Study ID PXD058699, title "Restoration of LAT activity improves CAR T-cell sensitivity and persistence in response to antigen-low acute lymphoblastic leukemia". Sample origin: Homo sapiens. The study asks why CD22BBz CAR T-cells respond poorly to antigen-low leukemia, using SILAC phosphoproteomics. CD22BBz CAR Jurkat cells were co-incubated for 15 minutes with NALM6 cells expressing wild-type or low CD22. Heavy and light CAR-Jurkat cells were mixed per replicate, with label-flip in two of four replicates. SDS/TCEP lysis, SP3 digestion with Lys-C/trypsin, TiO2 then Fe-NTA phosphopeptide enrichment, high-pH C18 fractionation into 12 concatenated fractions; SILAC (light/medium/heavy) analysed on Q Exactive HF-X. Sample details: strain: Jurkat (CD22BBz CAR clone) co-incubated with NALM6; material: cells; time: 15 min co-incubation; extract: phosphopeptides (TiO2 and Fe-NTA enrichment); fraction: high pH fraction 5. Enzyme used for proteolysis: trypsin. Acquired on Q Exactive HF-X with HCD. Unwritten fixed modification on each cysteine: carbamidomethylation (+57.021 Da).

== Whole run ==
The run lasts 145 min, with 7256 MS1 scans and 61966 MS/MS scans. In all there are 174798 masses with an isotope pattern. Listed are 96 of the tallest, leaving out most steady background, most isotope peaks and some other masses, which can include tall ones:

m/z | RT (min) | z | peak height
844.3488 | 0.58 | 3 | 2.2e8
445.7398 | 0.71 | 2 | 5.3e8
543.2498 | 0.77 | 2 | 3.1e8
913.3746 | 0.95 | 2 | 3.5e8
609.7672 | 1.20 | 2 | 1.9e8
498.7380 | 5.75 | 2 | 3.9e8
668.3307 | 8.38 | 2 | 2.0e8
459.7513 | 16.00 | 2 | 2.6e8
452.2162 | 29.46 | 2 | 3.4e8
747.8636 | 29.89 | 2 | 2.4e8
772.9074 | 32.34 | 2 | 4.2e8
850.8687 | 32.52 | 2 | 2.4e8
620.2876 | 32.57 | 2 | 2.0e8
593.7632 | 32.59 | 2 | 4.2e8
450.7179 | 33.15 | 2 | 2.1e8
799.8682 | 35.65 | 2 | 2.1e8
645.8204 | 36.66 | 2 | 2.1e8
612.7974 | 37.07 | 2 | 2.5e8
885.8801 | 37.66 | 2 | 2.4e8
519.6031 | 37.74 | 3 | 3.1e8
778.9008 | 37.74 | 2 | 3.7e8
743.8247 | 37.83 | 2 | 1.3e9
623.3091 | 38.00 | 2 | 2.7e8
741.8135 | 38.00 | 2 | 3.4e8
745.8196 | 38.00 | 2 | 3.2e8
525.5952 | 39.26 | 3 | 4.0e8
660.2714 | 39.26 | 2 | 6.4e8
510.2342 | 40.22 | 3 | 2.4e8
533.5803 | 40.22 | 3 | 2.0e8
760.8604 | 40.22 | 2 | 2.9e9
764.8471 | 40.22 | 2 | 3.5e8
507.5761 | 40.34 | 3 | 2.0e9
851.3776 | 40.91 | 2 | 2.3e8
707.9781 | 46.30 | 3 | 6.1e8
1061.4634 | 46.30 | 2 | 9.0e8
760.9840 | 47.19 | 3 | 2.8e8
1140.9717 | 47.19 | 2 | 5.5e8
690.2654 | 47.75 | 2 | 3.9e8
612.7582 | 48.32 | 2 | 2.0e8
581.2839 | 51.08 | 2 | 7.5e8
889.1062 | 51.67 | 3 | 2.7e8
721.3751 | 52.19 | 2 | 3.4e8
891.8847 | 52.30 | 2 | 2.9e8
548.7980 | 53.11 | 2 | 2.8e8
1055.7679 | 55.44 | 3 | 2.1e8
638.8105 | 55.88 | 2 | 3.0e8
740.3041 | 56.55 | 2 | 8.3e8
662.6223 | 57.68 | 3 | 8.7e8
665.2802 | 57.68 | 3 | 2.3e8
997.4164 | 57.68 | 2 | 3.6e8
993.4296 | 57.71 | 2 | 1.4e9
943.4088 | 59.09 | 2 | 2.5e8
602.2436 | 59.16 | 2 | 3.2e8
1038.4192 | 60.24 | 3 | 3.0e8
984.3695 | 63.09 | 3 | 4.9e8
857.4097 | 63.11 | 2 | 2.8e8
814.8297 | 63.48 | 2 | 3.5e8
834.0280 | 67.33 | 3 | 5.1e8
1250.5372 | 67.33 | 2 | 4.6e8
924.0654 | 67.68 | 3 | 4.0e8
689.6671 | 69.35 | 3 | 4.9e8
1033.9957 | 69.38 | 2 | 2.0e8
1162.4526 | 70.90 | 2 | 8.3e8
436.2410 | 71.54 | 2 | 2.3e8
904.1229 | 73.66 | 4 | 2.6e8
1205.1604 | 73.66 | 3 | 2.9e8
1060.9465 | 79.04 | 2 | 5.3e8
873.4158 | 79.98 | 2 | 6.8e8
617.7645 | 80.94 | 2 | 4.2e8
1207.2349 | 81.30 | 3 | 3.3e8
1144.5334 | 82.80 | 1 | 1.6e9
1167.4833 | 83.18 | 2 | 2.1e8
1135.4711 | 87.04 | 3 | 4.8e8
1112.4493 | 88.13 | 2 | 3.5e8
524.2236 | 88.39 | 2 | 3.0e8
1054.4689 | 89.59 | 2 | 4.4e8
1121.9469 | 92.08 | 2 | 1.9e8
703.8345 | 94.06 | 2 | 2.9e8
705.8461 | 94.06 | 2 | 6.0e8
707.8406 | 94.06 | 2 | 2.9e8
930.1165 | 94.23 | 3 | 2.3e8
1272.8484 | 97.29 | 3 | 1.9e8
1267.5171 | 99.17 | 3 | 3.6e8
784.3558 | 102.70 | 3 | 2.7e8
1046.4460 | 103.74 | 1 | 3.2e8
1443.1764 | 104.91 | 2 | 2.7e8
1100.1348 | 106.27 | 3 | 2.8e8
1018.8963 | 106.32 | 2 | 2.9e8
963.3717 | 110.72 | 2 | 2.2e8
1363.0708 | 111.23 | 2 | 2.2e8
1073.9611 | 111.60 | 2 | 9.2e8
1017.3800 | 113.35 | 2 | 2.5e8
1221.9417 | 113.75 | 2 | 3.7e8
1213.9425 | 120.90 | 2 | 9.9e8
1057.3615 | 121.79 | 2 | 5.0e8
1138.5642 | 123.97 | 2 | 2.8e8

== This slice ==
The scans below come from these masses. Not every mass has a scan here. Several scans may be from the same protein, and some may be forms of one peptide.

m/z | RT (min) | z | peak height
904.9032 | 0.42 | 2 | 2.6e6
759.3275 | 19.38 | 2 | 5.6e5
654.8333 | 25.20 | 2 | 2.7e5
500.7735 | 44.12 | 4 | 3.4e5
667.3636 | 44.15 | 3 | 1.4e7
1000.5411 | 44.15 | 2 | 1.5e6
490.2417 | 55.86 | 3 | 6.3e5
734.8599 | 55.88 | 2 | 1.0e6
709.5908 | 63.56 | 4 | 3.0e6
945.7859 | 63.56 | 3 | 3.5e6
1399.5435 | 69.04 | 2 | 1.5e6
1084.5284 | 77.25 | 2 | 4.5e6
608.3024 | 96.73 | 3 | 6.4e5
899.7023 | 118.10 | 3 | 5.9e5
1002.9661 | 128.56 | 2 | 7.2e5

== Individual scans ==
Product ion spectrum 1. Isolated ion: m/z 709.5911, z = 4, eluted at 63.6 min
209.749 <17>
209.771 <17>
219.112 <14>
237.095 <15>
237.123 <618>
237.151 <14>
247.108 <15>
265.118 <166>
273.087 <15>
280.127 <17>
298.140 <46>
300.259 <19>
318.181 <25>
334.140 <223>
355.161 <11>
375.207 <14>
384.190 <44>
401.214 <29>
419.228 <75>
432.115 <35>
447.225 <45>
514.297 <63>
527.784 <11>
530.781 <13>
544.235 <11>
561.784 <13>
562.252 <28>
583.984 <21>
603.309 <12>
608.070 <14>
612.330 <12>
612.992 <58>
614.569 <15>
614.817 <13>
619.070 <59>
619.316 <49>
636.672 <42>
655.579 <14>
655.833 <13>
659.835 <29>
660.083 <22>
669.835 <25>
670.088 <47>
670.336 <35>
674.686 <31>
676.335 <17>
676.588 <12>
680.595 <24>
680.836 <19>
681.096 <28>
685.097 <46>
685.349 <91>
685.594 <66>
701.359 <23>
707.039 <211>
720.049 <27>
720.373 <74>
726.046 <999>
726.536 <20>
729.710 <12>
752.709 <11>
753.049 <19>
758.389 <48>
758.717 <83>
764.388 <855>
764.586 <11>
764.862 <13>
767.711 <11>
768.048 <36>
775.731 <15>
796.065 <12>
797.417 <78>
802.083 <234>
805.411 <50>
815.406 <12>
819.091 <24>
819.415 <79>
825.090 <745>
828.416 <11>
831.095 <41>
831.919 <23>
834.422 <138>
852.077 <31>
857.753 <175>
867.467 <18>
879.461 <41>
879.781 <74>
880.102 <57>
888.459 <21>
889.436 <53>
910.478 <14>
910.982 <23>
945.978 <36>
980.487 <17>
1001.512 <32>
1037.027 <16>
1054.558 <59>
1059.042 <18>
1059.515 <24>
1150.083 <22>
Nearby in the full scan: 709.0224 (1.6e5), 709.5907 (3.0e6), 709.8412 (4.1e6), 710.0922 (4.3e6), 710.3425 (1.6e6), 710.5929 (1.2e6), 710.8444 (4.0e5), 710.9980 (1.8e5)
Fragment assignments: 401.214 = y3 +PER, 514.297 = y4 +I, 1054.558 = y9, 527.784 = y9^2, 797.417 = y14^2, 583.984 = y15^3 +R, 612.992 = y16^3 +S, 636.672 = y17^3 +A, 674.686 = y18^3 +N, 707.039 = y19^3 +P, 726.046 = y20^3 +G, 764.388 = y21^3 +D, 802.083 = y22^3 +I, 857.753 = y23^3 +S(+79.97), 265.118 = b2 +TY, 432.115 = b3 +S(+79.97), 384.190 = y3-NH3, 910.478 = y16-NH3^2, 945.978 = y17-NH3^2, 247.108 = b2-H2O, 334.140 = b3-H3PO4, 447.225 = b4-H3PO4, 562.252 = b5-H3PO4, 237.123 = a2, 685.097 = p-H3PO4^4, 685.349 = p-H3PO4^4 isotope, 685.594 = p-H3PO4^4 2nd isotope, 910.982 = y16-NH3^2 isotope
Rank 1: TYS(+79.97)IDGPNASRPQSARPSINEIPER
Probability: 0.95
Source protein: Erbin (ERBIN, Q96RT1)

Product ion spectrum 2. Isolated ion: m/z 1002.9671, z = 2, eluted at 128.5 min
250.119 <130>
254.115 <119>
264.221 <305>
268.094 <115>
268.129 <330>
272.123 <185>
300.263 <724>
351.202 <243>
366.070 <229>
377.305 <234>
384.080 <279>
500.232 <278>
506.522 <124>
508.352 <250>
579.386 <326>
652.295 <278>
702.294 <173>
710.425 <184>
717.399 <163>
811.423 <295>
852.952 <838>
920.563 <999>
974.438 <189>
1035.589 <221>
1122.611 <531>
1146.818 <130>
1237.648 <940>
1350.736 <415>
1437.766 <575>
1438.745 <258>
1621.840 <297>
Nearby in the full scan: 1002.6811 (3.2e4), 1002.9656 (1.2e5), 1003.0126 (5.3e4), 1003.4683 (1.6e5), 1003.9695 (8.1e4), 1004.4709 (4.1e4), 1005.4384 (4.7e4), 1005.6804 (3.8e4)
Fragment assignments: 264.221 = y2 +LK(+4.03), 377.305 = y3 +L, 508.352 = y4 +M, 579.386 = y5 +A, 710.425 = y6 +M, 920.563 = y8 +PL, 1035.589 = y9 +D, 1122.611 = y10 +S, 1237.648 = y11 +D, 1350.736 = y12 +L, 1437.766 = y13 +S, 1621.840 = y15 +PS, 811.423 = y15^2, 384.080 = b3 +DST(+79.97), 852.952 = y16-H3PO4^2, 366.070 = b3-H2O, 254.115 = int. PSS-H2O, 272.123 = int. PSS, 500.232 = int. PSSLD
Rank 1: DST(+79.97)PSSLDSDPLMAMLLK(+4.03)
Probability: 0.75
Not ruled out: DS(+79.97)TPSSLDSDPLMAMLLK(+4.03), probability 0.25
The site of the modification is ambiguous.
Source protein: Neuron navigator 1 (NAV1, Q8NEY1)

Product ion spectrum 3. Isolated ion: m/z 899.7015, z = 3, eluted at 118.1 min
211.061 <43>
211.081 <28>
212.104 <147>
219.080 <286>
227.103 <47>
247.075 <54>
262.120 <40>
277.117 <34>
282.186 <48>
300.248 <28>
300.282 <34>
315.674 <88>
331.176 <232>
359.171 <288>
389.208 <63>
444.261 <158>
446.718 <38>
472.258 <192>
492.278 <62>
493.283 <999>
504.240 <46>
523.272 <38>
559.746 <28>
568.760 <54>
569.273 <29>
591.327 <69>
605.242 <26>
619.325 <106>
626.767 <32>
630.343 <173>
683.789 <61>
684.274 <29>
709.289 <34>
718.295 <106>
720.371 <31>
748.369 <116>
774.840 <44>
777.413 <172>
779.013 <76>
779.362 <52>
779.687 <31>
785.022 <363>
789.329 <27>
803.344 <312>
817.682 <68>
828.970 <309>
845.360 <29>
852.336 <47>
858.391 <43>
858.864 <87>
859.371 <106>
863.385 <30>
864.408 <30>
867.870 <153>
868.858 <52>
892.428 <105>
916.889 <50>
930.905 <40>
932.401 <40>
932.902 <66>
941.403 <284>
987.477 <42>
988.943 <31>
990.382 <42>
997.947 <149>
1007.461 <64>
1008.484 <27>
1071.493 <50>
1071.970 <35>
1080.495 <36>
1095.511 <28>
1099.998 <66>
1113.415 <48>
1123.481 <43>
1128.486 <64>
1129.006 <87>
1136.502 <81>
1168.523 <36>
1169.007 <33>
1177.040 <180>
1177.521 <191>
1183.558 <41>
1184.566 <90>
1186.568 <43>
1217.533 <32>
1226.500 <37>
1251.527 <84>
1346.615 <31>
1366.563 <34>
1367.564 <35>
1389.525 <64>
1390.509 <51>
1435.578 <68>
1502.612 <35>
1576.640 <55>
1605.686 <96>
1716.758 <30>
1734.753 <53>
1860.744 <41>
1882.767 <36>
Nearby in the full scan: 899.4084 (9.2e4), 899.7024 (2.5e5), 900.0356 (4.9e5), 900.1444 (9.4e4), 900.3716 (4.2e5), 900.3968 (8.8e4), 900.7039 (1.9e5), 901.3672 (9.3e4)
Fragment assignments: 282.186 = y2 +TR(+6.02), 493.283 = y4 +PN, 630.343 = y5 +H, 315.674 = y5^2, 777.413 = y6 +F, 389.208 = y6^2, 892.428 = y7 +D, 446.718 = y7^2, 1007.461 = y8 +D, 504.240 = y8^2, 1136.502 = y9 +E, 568.760 = y9^2, 1251.527 = y10 +D, 1366.563 = y11 +D, 683.789 = y11^2, 852.336 = y14^2 +GLS(+79.97), 990.382 = y16^2 +FE, 817.682 = y21^3, 247.075 = b2 +DM, 605.242 = b6, 559.746 = y9-H2O^2, 1435.578 = y12-H3PO4, 718.295 = y12-H3PO4^2, 774.840 = y13-H3PO4^2, 1605.686 = y14-H3PO4, 803.344 = y14-H3PO4^2, 1734.753 = y15-H3PO4, 867.870 = y15-H3PO4^2, 941.403 = y16-H3PO4^2, 997.947 = y17-H3PO4^2, 1071.493 = y18-H3PO4^2, 1099.998 = y19-H3PO4^2, 1128.486 = y20-H3PO4^2, 1177.040 = y21-H3PO4^2, 219.080 = a2, 212.104 = int. PN, 262.120 = int. GGF, 277.117 = int. FE, 359.171 = int. PGGF, 472.258 = int. PGGFL, 619.325 = int. PGGFLF, 1367.564 = y11 isotope
Rank 1: DMPGGFLFEGLS(+79.97)DDEDDFHPNTR(+6.02)
Probability: 0.99
Source protein: Ubiquitin-like protein 7 (UBL7, Q96S82)

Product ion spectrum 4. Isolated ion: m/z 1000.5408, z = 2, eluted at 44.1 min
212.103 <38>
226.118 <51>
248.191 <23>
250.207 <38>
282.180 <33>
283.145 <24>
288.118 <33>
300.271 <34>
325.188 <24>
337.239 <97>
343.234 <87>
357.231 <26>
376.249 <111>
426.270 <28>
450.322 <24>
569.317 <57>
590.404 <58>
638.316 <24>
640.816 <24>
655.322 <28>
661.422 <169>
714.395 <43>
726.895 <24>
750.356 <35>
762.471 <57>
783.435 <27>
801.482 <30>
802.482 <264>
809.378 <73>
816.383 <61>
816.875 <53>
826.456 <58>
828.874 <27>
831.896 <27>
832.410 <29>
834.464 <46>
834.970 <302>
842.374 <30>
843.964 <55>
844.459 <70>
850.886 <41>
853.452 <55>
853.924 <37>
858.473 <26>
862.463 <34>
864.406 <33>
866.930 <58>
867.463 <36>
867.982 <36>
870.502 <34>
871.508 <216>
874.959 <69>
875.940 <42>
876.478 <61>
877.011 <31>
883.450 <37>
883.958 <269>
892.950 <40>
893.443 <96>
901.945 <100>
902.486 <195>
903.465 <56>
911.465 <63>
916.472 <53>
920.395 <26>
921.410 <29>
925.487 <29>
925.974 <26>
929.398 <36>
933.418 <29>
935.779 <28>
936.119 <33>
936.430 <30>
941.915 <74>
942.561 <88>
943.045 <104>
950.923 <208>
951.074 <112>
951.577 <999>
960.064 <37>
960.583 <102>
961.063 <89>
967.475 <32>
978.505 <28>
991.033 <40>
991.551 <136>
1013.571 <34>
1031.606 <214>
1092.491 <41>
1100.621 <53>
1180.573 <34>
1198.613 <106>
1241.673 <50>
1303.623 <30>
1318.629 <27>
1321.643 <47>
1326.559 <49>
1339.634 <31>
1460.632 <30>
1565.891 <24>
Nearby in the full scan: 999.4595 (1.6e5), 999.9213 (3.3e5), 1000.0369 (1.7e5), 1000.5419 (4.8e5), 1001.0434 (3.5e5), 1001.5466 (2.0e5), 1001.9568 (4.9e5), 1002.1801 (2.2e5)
Fragment assignments: 250.207 = y2 +VK(+4.03), 337.239 = y3 +S, 450.322 = y4 +I, 661.422 = y6 +PN, 762.471 = y7 +T, 1031.606 = y10 +PAT, 1198.613 = y11 +S(+79.97), 883.958 = y16^2, 590.404 = b5, 802.482 = b7 +PD, 832.410 = b15^2, 875.940 = b16^2 +S, 925.487 = b17^2 +V, 1100.621 = y11-H3PO4, 1180.573 = y11-H2O, 834.970 = y16-H3PO4^2, 874.959 = y16-H2O^2, 871.508 = b8-H3PO4, 1241.673 = b12-H3PO4, 1321.643 = b12-H2O, 726.895 = b14-H3PO4^2, 1565.891 = b15-H3PO4, 783.435 = b15-H3PO4^2, 866.930 = b16-H2O^2, 876.478 = b17-H3PO4^2, 916.472 = b17-H2O^2, 991.551 = p-H2O^2, 325.188 = int. PNI, 569.317 = int. PPR(+6.02)PD
Rank 1: TK(+4.03)PPR(+6.02)PDS(+79.97)PATTPNISVK(+4.03)
Probability: 0.99
Source protein: ETS-related transcription factor Elf-1 (ELF1, P32519)

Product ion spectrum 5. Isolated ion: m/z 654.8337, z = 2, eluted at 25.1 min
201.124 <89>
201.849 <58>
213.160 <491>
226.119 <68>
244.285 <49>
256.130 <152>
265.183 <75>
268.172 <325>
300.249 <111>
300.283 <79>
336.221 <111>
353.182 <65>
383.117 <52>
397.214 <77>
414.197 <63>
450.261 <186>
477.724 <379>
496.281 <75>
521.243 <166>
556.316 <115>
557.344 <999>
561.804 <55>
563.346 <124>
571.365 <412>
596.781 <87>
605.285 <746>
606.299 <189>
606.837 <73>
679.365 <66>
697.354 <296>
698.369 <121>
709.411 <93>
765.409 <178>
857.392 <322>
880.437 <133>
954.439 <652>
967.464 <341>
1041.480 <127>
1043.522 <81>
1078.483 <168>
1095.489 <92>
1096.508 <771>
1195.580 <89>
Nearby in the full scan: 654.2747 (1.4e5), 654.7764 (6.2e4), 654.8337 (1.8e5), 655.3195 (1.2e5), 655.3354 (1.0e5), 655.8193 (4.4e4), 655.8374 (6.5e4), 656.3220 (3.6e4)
Fragment assignments: 265.183 = y2 +NK(+4.03), 336.221 = y3 +A, 450.261 = y4 +N, 563.346 = y5 +I, 765.409 = y7 +SD, 880.437 = y8 +D, 967.464 = y9 +S, 1096.508 = y10 +E, 1195.580 = y11 +V, 213.160 = b2 +LV, 1078.483 = y10-H2O, 414.197 = int. DINA
Rank 1: LVESDSDINANK(+4.03)
Probability: 0.99
Source protein: Neuron navigator 1 (NAV1, Q8NEY1)

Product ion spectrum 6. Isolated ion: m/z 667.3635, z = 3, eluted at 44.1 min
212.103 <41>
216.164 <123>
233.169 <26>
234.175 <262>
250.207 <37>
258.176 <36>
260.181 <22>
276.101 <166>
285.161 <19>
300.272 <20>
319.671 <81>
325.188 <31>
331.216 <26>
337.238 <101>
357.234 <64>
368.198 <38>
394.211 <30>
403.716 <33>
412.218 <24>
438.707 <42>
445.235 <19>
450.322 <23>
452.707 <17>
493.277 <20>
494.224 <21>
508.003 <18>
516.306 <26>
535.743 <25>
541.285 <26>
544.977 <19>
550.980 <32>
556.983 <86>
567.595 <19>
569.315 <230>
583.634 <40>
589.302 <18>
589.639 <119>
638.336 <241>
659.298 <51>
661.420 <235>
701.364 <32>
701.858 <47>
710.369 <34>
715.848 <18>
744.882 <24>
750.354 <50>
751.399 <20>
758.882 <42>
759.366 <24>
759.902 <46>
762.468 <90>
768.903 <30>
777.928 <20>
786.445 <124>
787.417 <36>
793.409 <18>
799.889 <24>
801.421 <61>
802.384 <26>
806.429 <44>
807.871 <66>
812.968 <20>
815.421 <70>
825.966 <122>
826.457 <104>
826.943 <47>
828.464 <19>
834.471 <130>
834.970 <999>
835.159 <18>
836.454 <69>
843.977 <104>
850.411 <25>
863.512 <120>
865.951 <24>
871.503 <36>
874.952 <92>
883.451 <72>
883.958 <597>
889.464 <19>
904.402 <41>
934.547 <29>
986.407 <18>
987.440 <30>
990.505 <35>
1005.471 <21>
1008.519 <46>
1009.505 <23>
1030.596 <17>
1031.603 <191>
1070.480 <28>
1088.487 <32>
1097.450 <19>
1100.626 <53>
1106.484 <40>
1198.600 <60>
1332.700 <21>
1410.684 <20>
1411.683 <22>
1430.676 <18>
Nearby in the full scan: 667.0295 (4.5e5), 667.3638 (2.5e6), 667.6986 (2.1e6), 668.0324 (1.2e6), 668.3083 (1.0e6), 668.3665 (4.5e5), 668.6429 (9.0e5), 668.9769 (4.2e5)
Same neutral mass as scan 4, in a different charge state and at about the same time. The peaks in common include that scan's y2, y3, y4, y6, y7, y10, y11 and y16^2.
Fragment assignments: 250.207 = y2 +VK(+4.03), 337.238 = y3 +S, 450.322 = y4 +I, 661.420 = y6 +PN, 331.216 = y6^2, 762.468 = y7 +T, 863.512 = y8 +T, 934.547 = y9 +A, 1031.603 = y10 +P, 516.306 = y10^2, 1198.600 = y11 +S(+79.97), 1410.684 = y13 +PD, 883.958 = y16^2 +PPR(+6.02), 589.639 = y16^3, 234.175 = b2 +TK(+4.03), 1100.626 = y11-H3PO4, 786.445 = y15-H3PO4^2, 834.970 = y16-H3PO4^2, 874.952 = y16-H2O^2, 216.164 = b2-H2O, 871.503 = b8-H3PO4, 212.103 = int. PN, 260.181 = int. PR(+6.02), 325.188 = int. PNI, 357.234 = int. PPR(+6.02), 412.218 = int. PNIS, 569.315 = int. PPR(+6.02)PD, 1411.683 = y13 isotope
Rank 1: TK(+4.03)PPR(+6.02)PDS(+79.97)PATTPNISVK(+4.03)
Probability: 0.99
Source protein: ETS-related transcription factor Elf-1 (ELF1, P32519)

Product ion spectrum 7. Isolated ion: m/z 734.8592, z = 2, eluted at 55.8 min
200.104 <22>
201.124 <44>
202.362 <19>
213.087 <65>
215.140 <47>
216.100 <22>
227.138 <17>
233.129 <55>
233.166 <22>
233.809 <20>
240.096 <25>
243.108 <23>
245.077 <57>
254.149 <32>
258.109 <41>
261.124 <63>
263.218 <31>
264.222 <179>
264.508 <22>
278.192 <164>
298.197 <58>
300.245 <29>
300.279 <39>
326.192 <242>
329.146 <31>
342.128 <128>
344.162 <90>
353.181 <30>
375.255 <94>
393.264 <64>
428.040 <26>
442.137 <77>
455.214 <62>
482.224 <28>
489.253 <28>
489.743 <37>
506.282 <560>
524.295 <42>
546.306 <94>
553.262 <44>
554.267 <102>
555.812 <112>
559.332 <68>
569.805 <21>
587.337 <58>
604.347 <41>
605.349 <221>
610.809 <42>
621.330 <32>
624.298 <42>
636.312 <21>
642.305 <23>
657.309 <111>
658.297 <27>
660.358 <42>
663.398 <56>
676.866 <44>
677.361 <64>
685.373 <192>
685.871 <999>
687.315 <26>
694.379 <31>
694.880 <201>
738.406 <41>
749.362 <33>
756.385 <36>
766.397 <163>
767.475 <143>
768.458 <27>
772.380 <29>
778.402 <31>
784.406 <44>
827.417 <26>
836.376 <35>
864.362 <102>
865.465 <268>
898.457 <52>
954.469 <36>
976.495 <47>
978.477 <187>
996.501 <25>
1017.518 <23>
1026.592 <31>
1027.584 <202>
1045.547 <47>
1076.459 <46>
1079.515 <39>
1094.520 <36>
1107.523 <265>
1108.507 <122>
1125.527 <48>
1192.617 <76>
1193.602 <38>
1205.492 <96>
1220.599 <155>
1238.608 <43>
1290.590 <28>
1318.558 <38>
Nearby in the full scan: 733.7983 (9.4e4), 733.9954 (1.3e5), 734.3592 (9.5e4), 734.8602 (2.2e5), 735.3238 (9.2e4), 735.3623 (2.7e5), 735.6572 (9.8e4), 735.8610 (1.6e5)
Fragment assignments: 264.222 = y2 +LK(+4.03), 393.264 = y3 +E, 605.349 = y5 +PD, 865.465 = y7 +PY, 326.192 = b2 +R(+6.02)Y, 864.362 = b6, 1076.459 = b8 +PD, 1205.492 = b9 +E, 1318.558 = b10 +L, 375.255 = y3-H2O, 587.337 = y5-H2O, 1045.547 = y9-H3PO4, 1125.527 = y9-H2O, 506.282 = b4-H3PO4, 766.397 = b6-H3PO4, 978.477 = b8-H3PO4, 489.743 = b8-H3PO4^2, 1107.523 = b9-H3PO4, 554.267 = b9-H3PO4^2, 1220.599 = b10-H3PO4, 610.809 = b10-H3PO4^2, 298.197 = a2, 836.376 = a6, 1290.590 = a10, 685.871 = p-H3PO4^2, 213.087 = int. PD, 233.129 = int. YP-CO, 245.077 = int. DE, 261.124 = int. YP, 342.128 = int. PDE, 442.137 = int. YPT(+79.97), 455.214 = int. PDEL
Rank 1: R(+6.02)YPT(+79.97)PYPDELK(+4.03)
Probability: 0.99
Source protein: Erbin (ERBIN, Q96RT1)

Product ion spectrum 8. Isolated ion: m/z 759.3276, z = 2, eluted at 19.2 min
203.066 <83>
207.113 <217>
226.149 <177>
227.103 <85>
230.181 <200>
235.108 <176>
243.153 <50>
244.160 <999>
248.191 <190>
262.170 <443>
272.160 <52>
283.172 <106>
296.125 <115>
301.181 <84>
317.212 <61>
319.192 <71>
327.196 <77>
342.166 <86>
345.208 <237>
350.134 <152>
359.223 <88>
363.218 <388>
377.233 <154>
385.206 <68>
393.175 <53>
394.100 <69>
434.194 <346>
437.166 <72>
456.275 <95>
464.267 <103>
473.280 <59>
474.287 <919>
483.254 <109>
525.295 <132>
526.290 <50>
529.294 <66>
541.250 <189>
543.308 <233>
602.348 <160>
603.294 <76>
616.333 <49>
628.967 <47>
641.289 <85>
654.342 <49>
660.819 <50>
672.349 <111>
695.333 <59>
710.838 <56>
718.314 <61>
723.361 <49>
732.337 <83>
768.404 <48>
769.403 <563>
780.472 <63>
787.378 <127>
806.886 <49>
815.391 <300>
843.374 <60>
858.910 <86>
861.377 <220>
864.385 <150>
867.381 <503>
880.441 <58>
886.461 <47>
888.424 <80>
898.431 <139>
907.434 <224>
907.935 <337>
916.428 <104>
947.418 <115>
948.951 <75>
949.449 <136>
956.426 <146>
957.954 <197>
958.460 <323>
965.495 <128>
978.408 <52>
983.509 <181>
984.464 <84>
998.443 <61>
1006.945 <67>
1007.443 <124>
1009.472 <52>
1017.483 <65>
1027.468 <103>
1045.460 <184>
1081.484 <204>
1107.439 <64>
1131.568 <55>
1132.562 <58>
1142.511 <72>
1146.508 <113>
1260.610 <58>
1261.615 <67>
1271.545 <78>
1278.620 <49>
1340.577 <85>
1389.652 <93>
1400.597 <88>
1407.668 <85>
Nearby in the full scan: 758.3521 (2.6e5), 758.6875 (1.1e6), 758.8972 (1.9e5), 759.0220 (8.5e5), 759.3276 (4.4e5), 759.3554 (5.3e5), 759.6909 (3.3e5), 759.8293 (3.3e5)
Fragment assignments: 248.191 = y2 +PK(+4.03), 602.348 = y5 +PEQ, 1081.484 = y10, 541.250 = y10^2, 235.108 = b2 +YA, 350.134 = b3 +D, 437.166 = b4 +S, 230.181 = y2-H2O, 359.223 = y3-NH3, 886.461 = y9-H3PO4, 983.509 = y10-H3PO4, 207.113 = a2
Rank 1: YADSPGASS(+79.97)PEQPK(+4.03)
Probability: 0.55
Not ruled out: YADSPGAS(+79.97)SPEQPK(+4.03), probability 0.20
The site of the modification is ambiguous.
Source protein: ETS-related transcription factor Elf-1 (ELF1, P32519), if the peptide is right

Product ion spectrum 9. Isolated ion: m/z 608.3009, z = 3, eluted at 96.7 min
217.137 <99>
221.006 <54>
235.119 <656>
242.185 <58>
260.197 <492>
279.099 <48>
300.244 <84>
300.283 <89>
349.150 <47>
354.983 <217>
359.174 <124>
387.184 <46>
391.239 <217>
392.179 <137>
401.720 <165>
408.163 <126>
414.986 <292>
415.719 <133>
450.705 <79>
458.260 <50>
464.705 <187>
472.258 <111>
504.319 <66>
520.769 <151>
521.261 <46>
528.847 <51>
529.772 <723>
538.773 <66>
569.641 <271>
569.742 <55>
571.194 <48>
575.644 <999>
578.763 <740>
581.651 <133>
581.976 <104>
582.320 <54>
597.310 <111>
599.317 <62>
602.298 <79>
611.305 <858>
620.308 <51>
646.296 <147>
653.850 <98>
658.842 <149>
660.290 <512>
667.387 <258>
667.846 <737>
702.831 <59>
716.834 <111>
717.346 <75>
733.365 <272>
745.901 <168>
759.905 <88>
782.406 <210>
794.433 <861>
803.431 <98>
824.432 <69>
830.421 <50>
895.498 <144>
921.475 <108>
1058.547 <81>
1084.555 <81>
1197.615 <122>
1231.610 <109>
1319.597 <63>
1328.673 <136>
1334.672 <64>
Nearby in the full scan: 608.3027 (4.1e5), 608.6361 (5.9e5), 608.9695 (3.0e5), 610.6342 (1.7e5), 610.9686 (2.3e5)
Fragment assignments: 260.197 = y2 +LK, 391.239 = y3 +M, 504.319 = y4 +L, 667.387 = y5 +Y, 782.406 = y6 +D, 895.498 = y7 +I, 235.119 = b2 +HP, 408.163 = b6^2, 464.705 = b7^2 +L, 578.763 = b9^2 +ID, 1319.597 = b10 +Y, 660.290 = b10^2, 716.834 = b11^2 +L, 242.185 = y2-H2O, 745.901 = y12-H3PO4^2, 794.433 = y13-H3PO4^2, 717.346 = b6-H3PO4, 359.174 = b6-H3PO4^2, 830.421 = b7-H3PO4, 415.719 = b7-H3PO4^2, 472.258 = b8-H3PO4^2, 1058.547 = b9-H3PO4, 529.772 = b9-H3PO4^2, 611.305 = b10-H3PO4^2, 1334.672 = b11-H3PO4, 667.846 = b11-H3PO4^2, 733.365 = b12-H3PO4^2, 575.644 = p-H3PO4^3, 602.298 = p-H2O^3, 279.099 = int. DY, 392.179 = int. IDY
Rank 1: HPS(+79.97)REQLIDYLMLK
Probability: 0.99
Source protein: Erbin (ERBIN, Q96RT1)

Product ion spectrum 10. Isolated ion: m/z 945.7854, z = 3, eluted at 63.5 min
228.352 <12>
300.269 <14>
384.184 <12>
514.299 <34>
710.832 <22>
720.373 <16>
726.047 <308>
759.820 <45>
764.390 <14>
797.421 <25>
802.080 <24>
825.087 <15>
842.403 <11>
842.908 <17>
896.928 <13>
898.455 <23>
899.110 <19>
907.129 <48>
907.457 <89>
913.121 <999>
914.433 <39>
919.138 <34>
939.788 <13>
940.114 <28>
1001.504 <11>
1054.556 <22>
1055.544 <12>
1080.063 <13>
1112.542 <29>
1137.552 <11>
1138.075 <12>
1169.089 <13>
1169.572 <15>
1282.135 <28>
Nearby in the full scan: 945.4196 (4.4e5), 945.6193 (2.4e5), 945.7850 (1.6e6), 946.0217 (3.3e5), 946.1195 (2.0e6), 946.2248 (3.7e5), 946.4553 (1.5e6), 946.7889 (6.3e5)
Fragment assignments: 514.299 = y4, 1054.556 = y9, 797.421 = y14^2, 802.080 = y22^3, 384.184 = y3-NH3, 1080.063 = y20-NH3^2, 1137.552 = y21-NH3^2, 842.403 = b16-H3PO4^2, 1112.542 = b21-H3PO4^2, 1169.089 = b22-H3PO4^2, 1282.135 = b24-H3PO4^2, 913.121 = p-H3PO4^3, 939.788 = p-H2O^3, 940.114 = p-NH3^3, 842.908 = b16-H3PO4^2 isotope
Rank 1: TYS(+79.97)IDGPNASRPQSARPSINEIPER
Probability: 0.25
Not ruled out: TYSIDGPNAS(+79.97)RPQSARPSINEIPER, probability 0.20; T(+79.97)YSIDGPNASRPQSARPSINEIPER, probability 0.10
The site of the modification is ambiguous.
Source protein: Erbin (ERBIN, Q96RT1), if the peptide is right

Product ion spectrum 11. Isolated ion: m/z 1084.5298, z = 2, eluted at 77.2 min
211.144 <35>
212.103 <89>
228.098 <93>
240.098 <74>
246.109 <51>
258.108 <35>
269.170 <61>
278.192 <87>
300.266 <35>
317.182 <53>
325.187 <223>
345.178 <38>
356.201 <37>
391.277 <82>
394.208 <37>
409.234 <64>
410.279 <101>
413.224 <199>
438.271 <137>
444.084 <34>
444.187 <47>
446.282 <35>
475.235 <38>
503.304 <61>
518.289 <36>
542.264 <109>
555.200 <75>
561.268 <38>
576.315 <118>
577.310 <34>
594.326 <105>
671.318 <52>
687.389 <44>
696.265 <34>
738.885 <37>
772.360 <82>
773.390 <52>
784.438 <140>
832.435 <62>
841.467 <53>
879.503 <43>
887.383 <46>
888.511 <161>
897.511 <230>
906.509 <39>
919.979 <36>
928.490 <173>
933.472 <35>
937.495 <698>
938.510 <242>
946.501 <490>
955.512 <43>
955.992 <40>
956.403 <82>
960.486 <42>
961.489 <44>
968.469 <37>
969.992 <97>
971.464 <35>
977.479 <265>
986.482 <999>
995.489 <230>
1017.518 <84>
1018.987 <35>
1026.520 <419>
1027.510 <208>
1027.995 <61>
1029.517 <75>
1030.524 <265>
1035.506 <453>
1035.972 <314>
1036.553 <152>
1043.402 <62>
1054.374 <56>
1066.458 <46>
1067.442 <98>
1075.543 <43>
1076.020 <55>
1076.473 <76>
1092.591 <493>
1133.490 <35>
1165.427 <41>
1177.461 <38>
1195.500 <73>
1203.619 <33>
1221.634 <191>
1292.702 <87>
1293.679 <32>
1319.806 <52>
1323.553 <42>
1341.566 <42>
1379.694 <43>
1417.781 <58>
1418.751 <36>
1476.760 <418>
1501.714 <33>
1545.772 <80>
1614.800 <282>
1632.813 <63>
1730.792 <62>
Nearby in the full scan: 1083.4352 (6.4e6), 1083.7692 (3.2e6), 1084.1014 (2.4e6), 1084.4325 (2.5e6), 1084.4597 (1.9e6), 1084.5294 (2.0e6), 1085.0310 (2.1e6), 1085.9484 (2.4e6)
Fragment assignments: 278.192 = y2 +PR(+6.02), 446.282 = y4 +PA, 503.304 = y5 +G, 687.389 = y7 +PS, 784.438 = y8 +P, 841.467 = y9 +G, 938.510 = y10 +P, 518.289 = y11^2 +P, 1092.591 = y12 +G, 1221.634 = y13 +E, 1379.694 = y15 +SA, 1476.760 = y16 +P, 738.885 = y16^2, 1730.792 = y18 +SS(+79.97), 1027.995 = y21^2 +PNL, 211.144 = b2 +LP, 325.187 = b3 +N, 438.271 = b4 +L, 1076.473 = b10, 1133.490 = b11 +G, 1203.619 = y13-H2O, 1545.772 = y17-H3PO4, 773.390 = y17-H3PO4^2, 1632.813 = y18-H3PO4, 1018.987 = y21-H2O^2, 594.326 = b6-H3PO4, 1035.506 = b11-H3PO4, 410.279 = a4, 1076.020 = p-NH3^2, 240.098 = int. AEG-H2O, 258.108 = int. AEG
Rank 1: LPNLSS(+79.97)PSAEGPPGPPSGPAPR(+6.02)
Probability: 0.95
Source protein: Target of Myb1 membrane trafficking protein (TOM1, O60784)

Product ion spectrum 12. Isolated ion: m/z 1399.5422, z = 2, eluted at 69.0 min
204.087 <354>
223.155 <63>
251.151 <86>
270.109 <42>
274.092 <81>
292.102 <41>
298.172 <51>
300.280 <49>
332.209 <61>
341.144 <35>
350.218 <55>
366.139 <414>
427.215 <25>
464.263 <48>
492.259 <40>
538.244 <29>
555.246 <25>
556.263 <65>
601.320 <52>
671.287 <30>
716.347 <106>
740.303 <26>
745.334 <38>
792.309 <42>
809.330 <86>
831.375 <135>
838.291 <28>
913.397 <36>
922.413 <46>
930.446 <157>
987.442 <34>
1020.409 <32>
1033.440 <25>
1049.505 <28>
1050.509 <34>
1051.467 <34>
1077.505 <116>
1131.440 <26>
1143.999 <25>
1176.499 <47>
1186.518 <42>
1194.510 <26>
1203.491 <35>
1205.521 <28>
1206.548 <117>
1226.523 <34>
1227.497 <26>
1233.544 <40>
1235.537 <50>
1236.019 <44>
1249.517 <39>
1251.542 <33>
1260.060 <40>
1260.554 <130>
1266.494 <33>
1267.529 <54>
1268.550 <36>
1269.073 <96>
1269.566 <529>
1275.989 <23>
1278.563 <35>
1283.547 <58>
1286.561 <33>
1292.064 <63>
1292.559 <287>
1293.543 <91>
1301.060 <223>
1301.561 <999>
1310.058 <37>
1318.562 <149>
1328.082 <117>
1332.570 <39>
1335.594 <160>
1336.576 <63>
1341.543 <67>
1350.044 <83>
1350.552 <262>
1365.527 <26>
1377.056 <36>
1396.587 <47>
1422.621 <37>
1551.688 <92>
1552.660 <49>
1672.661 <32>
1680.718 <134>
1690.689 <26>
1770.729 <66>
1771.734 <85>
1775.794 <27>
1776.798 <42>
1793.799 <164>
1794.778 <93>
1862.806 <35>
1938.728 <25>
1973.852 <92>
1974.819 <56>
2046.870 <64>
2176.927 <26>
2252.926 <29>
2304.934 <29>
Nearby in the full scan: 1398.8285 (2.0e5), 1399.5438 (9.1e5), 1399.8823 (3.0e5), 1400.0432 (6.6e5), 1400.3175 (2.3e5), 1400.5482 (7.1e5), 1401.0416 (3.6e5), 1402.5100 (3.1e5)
Fragment assignments: 298.172 = y2 +M(+15.99)K(+4.03), 427.215 = y3 +E, 556.263 = y4 +E, 671.287 = y5 +D, 838.291 = y6 +S(+79.97), 251.151 = b2 +HI, 350.218 = b3 +V, 464.263 = b4 +N, 601.320 = b5 +H, 716.347 = b6 +D, 831.375 = b7 +D, 930.446 = b8 +V, 1077.505 = b9 +F, 1206.548 = b10 +E, 1335.594 = b11 +E, 1422.621 = b12 +S, 1551.688 = b13 +E, 1680.718 = b14 +E, 1793.799 = b15 +L, 492.259 = y4-CH4SO, 538.244 = y4-H2O, 740.303 = y6-H3PO4, 1365.527 = y11-H3PO4, 332.209 = b3-H2O, 1318.562 = b11-NH3, 1775.794 = b15-H2O, 1776.798 = b15-NH3, 1862.806 = b16-H3PO4, 223.155 = a2, 1350.552 = p-H3PO4^2
Rank 1: HIVNHDDVFEESEELS(+79.97)S(+79.97)DEEM(+15.99)K(+4.03)
Probability: 0.99
Source protein: Erbin (ERBIN, Q96RT1)

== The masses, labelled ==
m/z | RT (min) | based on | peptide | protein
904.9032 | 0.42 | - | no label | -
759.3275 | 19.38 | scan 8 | YADSPGASS(+79.97)PEQPK(+4.03) (uncertain) | ELF1, if the peptide is right
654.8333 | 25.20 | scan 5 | LVESDSDINANK(+4.03) | NAV1
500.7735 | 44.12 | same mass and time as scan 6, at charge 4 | TK(+4.03)PPR(+6.02)PDS(+79.97)PATTPNISVK(+4.03) | ELF1
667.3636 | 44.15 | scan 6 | TK(+4.03)PPR(+6.02)PDS(+79.97)PATTPNISVK(+4.03) | ELF1
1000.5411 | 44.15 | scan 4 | TK(+4.03)PPR(+6.02)PDS(+79.97)PATTPNISVK(+4.03) | ELF1
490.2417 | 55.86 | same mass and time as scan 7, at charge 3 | R(+6.02)YPT(+79.97)PYPDELK(+4.03) | ERBIN
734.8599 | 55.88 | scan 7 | R(+6.02)YPT(+79.97)PYPDELK(+4.03) | ERBIN
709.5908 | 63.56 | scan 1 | TYS(+79.97)IDGPNASRPQSARPSINEIPER | ERBIN
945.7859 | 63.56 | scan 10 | TYS(+79.97)IDGPNASRPQSARPSINEIPER (only a guess) | ERBIN, if the peptide is right
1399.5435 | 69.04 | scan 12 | HIVNHDDVFEESEELS(+79.97)S(+79.97)DEEM(+15.99)K(+4.03) | ERBIN
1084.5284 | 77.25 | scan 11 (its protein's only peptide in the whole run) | LPNLSS(+79.97)PSAEGPPGPPSGPAPR(+6.02) | TOM1 (rests on one peptide)
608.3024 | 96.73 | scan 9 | HPS(+79.97)REQLIDYLMLK | ERBIN
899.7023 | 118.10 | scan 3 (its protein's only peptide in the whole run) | DMPGGFLFEGLS(+79.97)DDEDDFHPNTR(+6.02) | UBL7 (rests on one peptide)
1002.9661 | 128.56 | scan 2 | DST(+79.97)PSSLDSDPLMAMLLK(+4.03) (site uncertain) | NAV1

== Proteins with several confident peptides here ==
- Scans 1, 7, 9 and 12: 4 peptides of Erbin (ERBIN, Q96RT1). These scans cover residues 482-492, 587-608, 1131-1155 and 1284-1297 of its 1412 residues. Scan 10 may belong here too.
- Scans 2 and 5: 2 peptides of Neuron navigator 1 (NAV1, Q8NEY1). These scans cover residues 1698-1709 and 1835-1852 of its 1877 residues.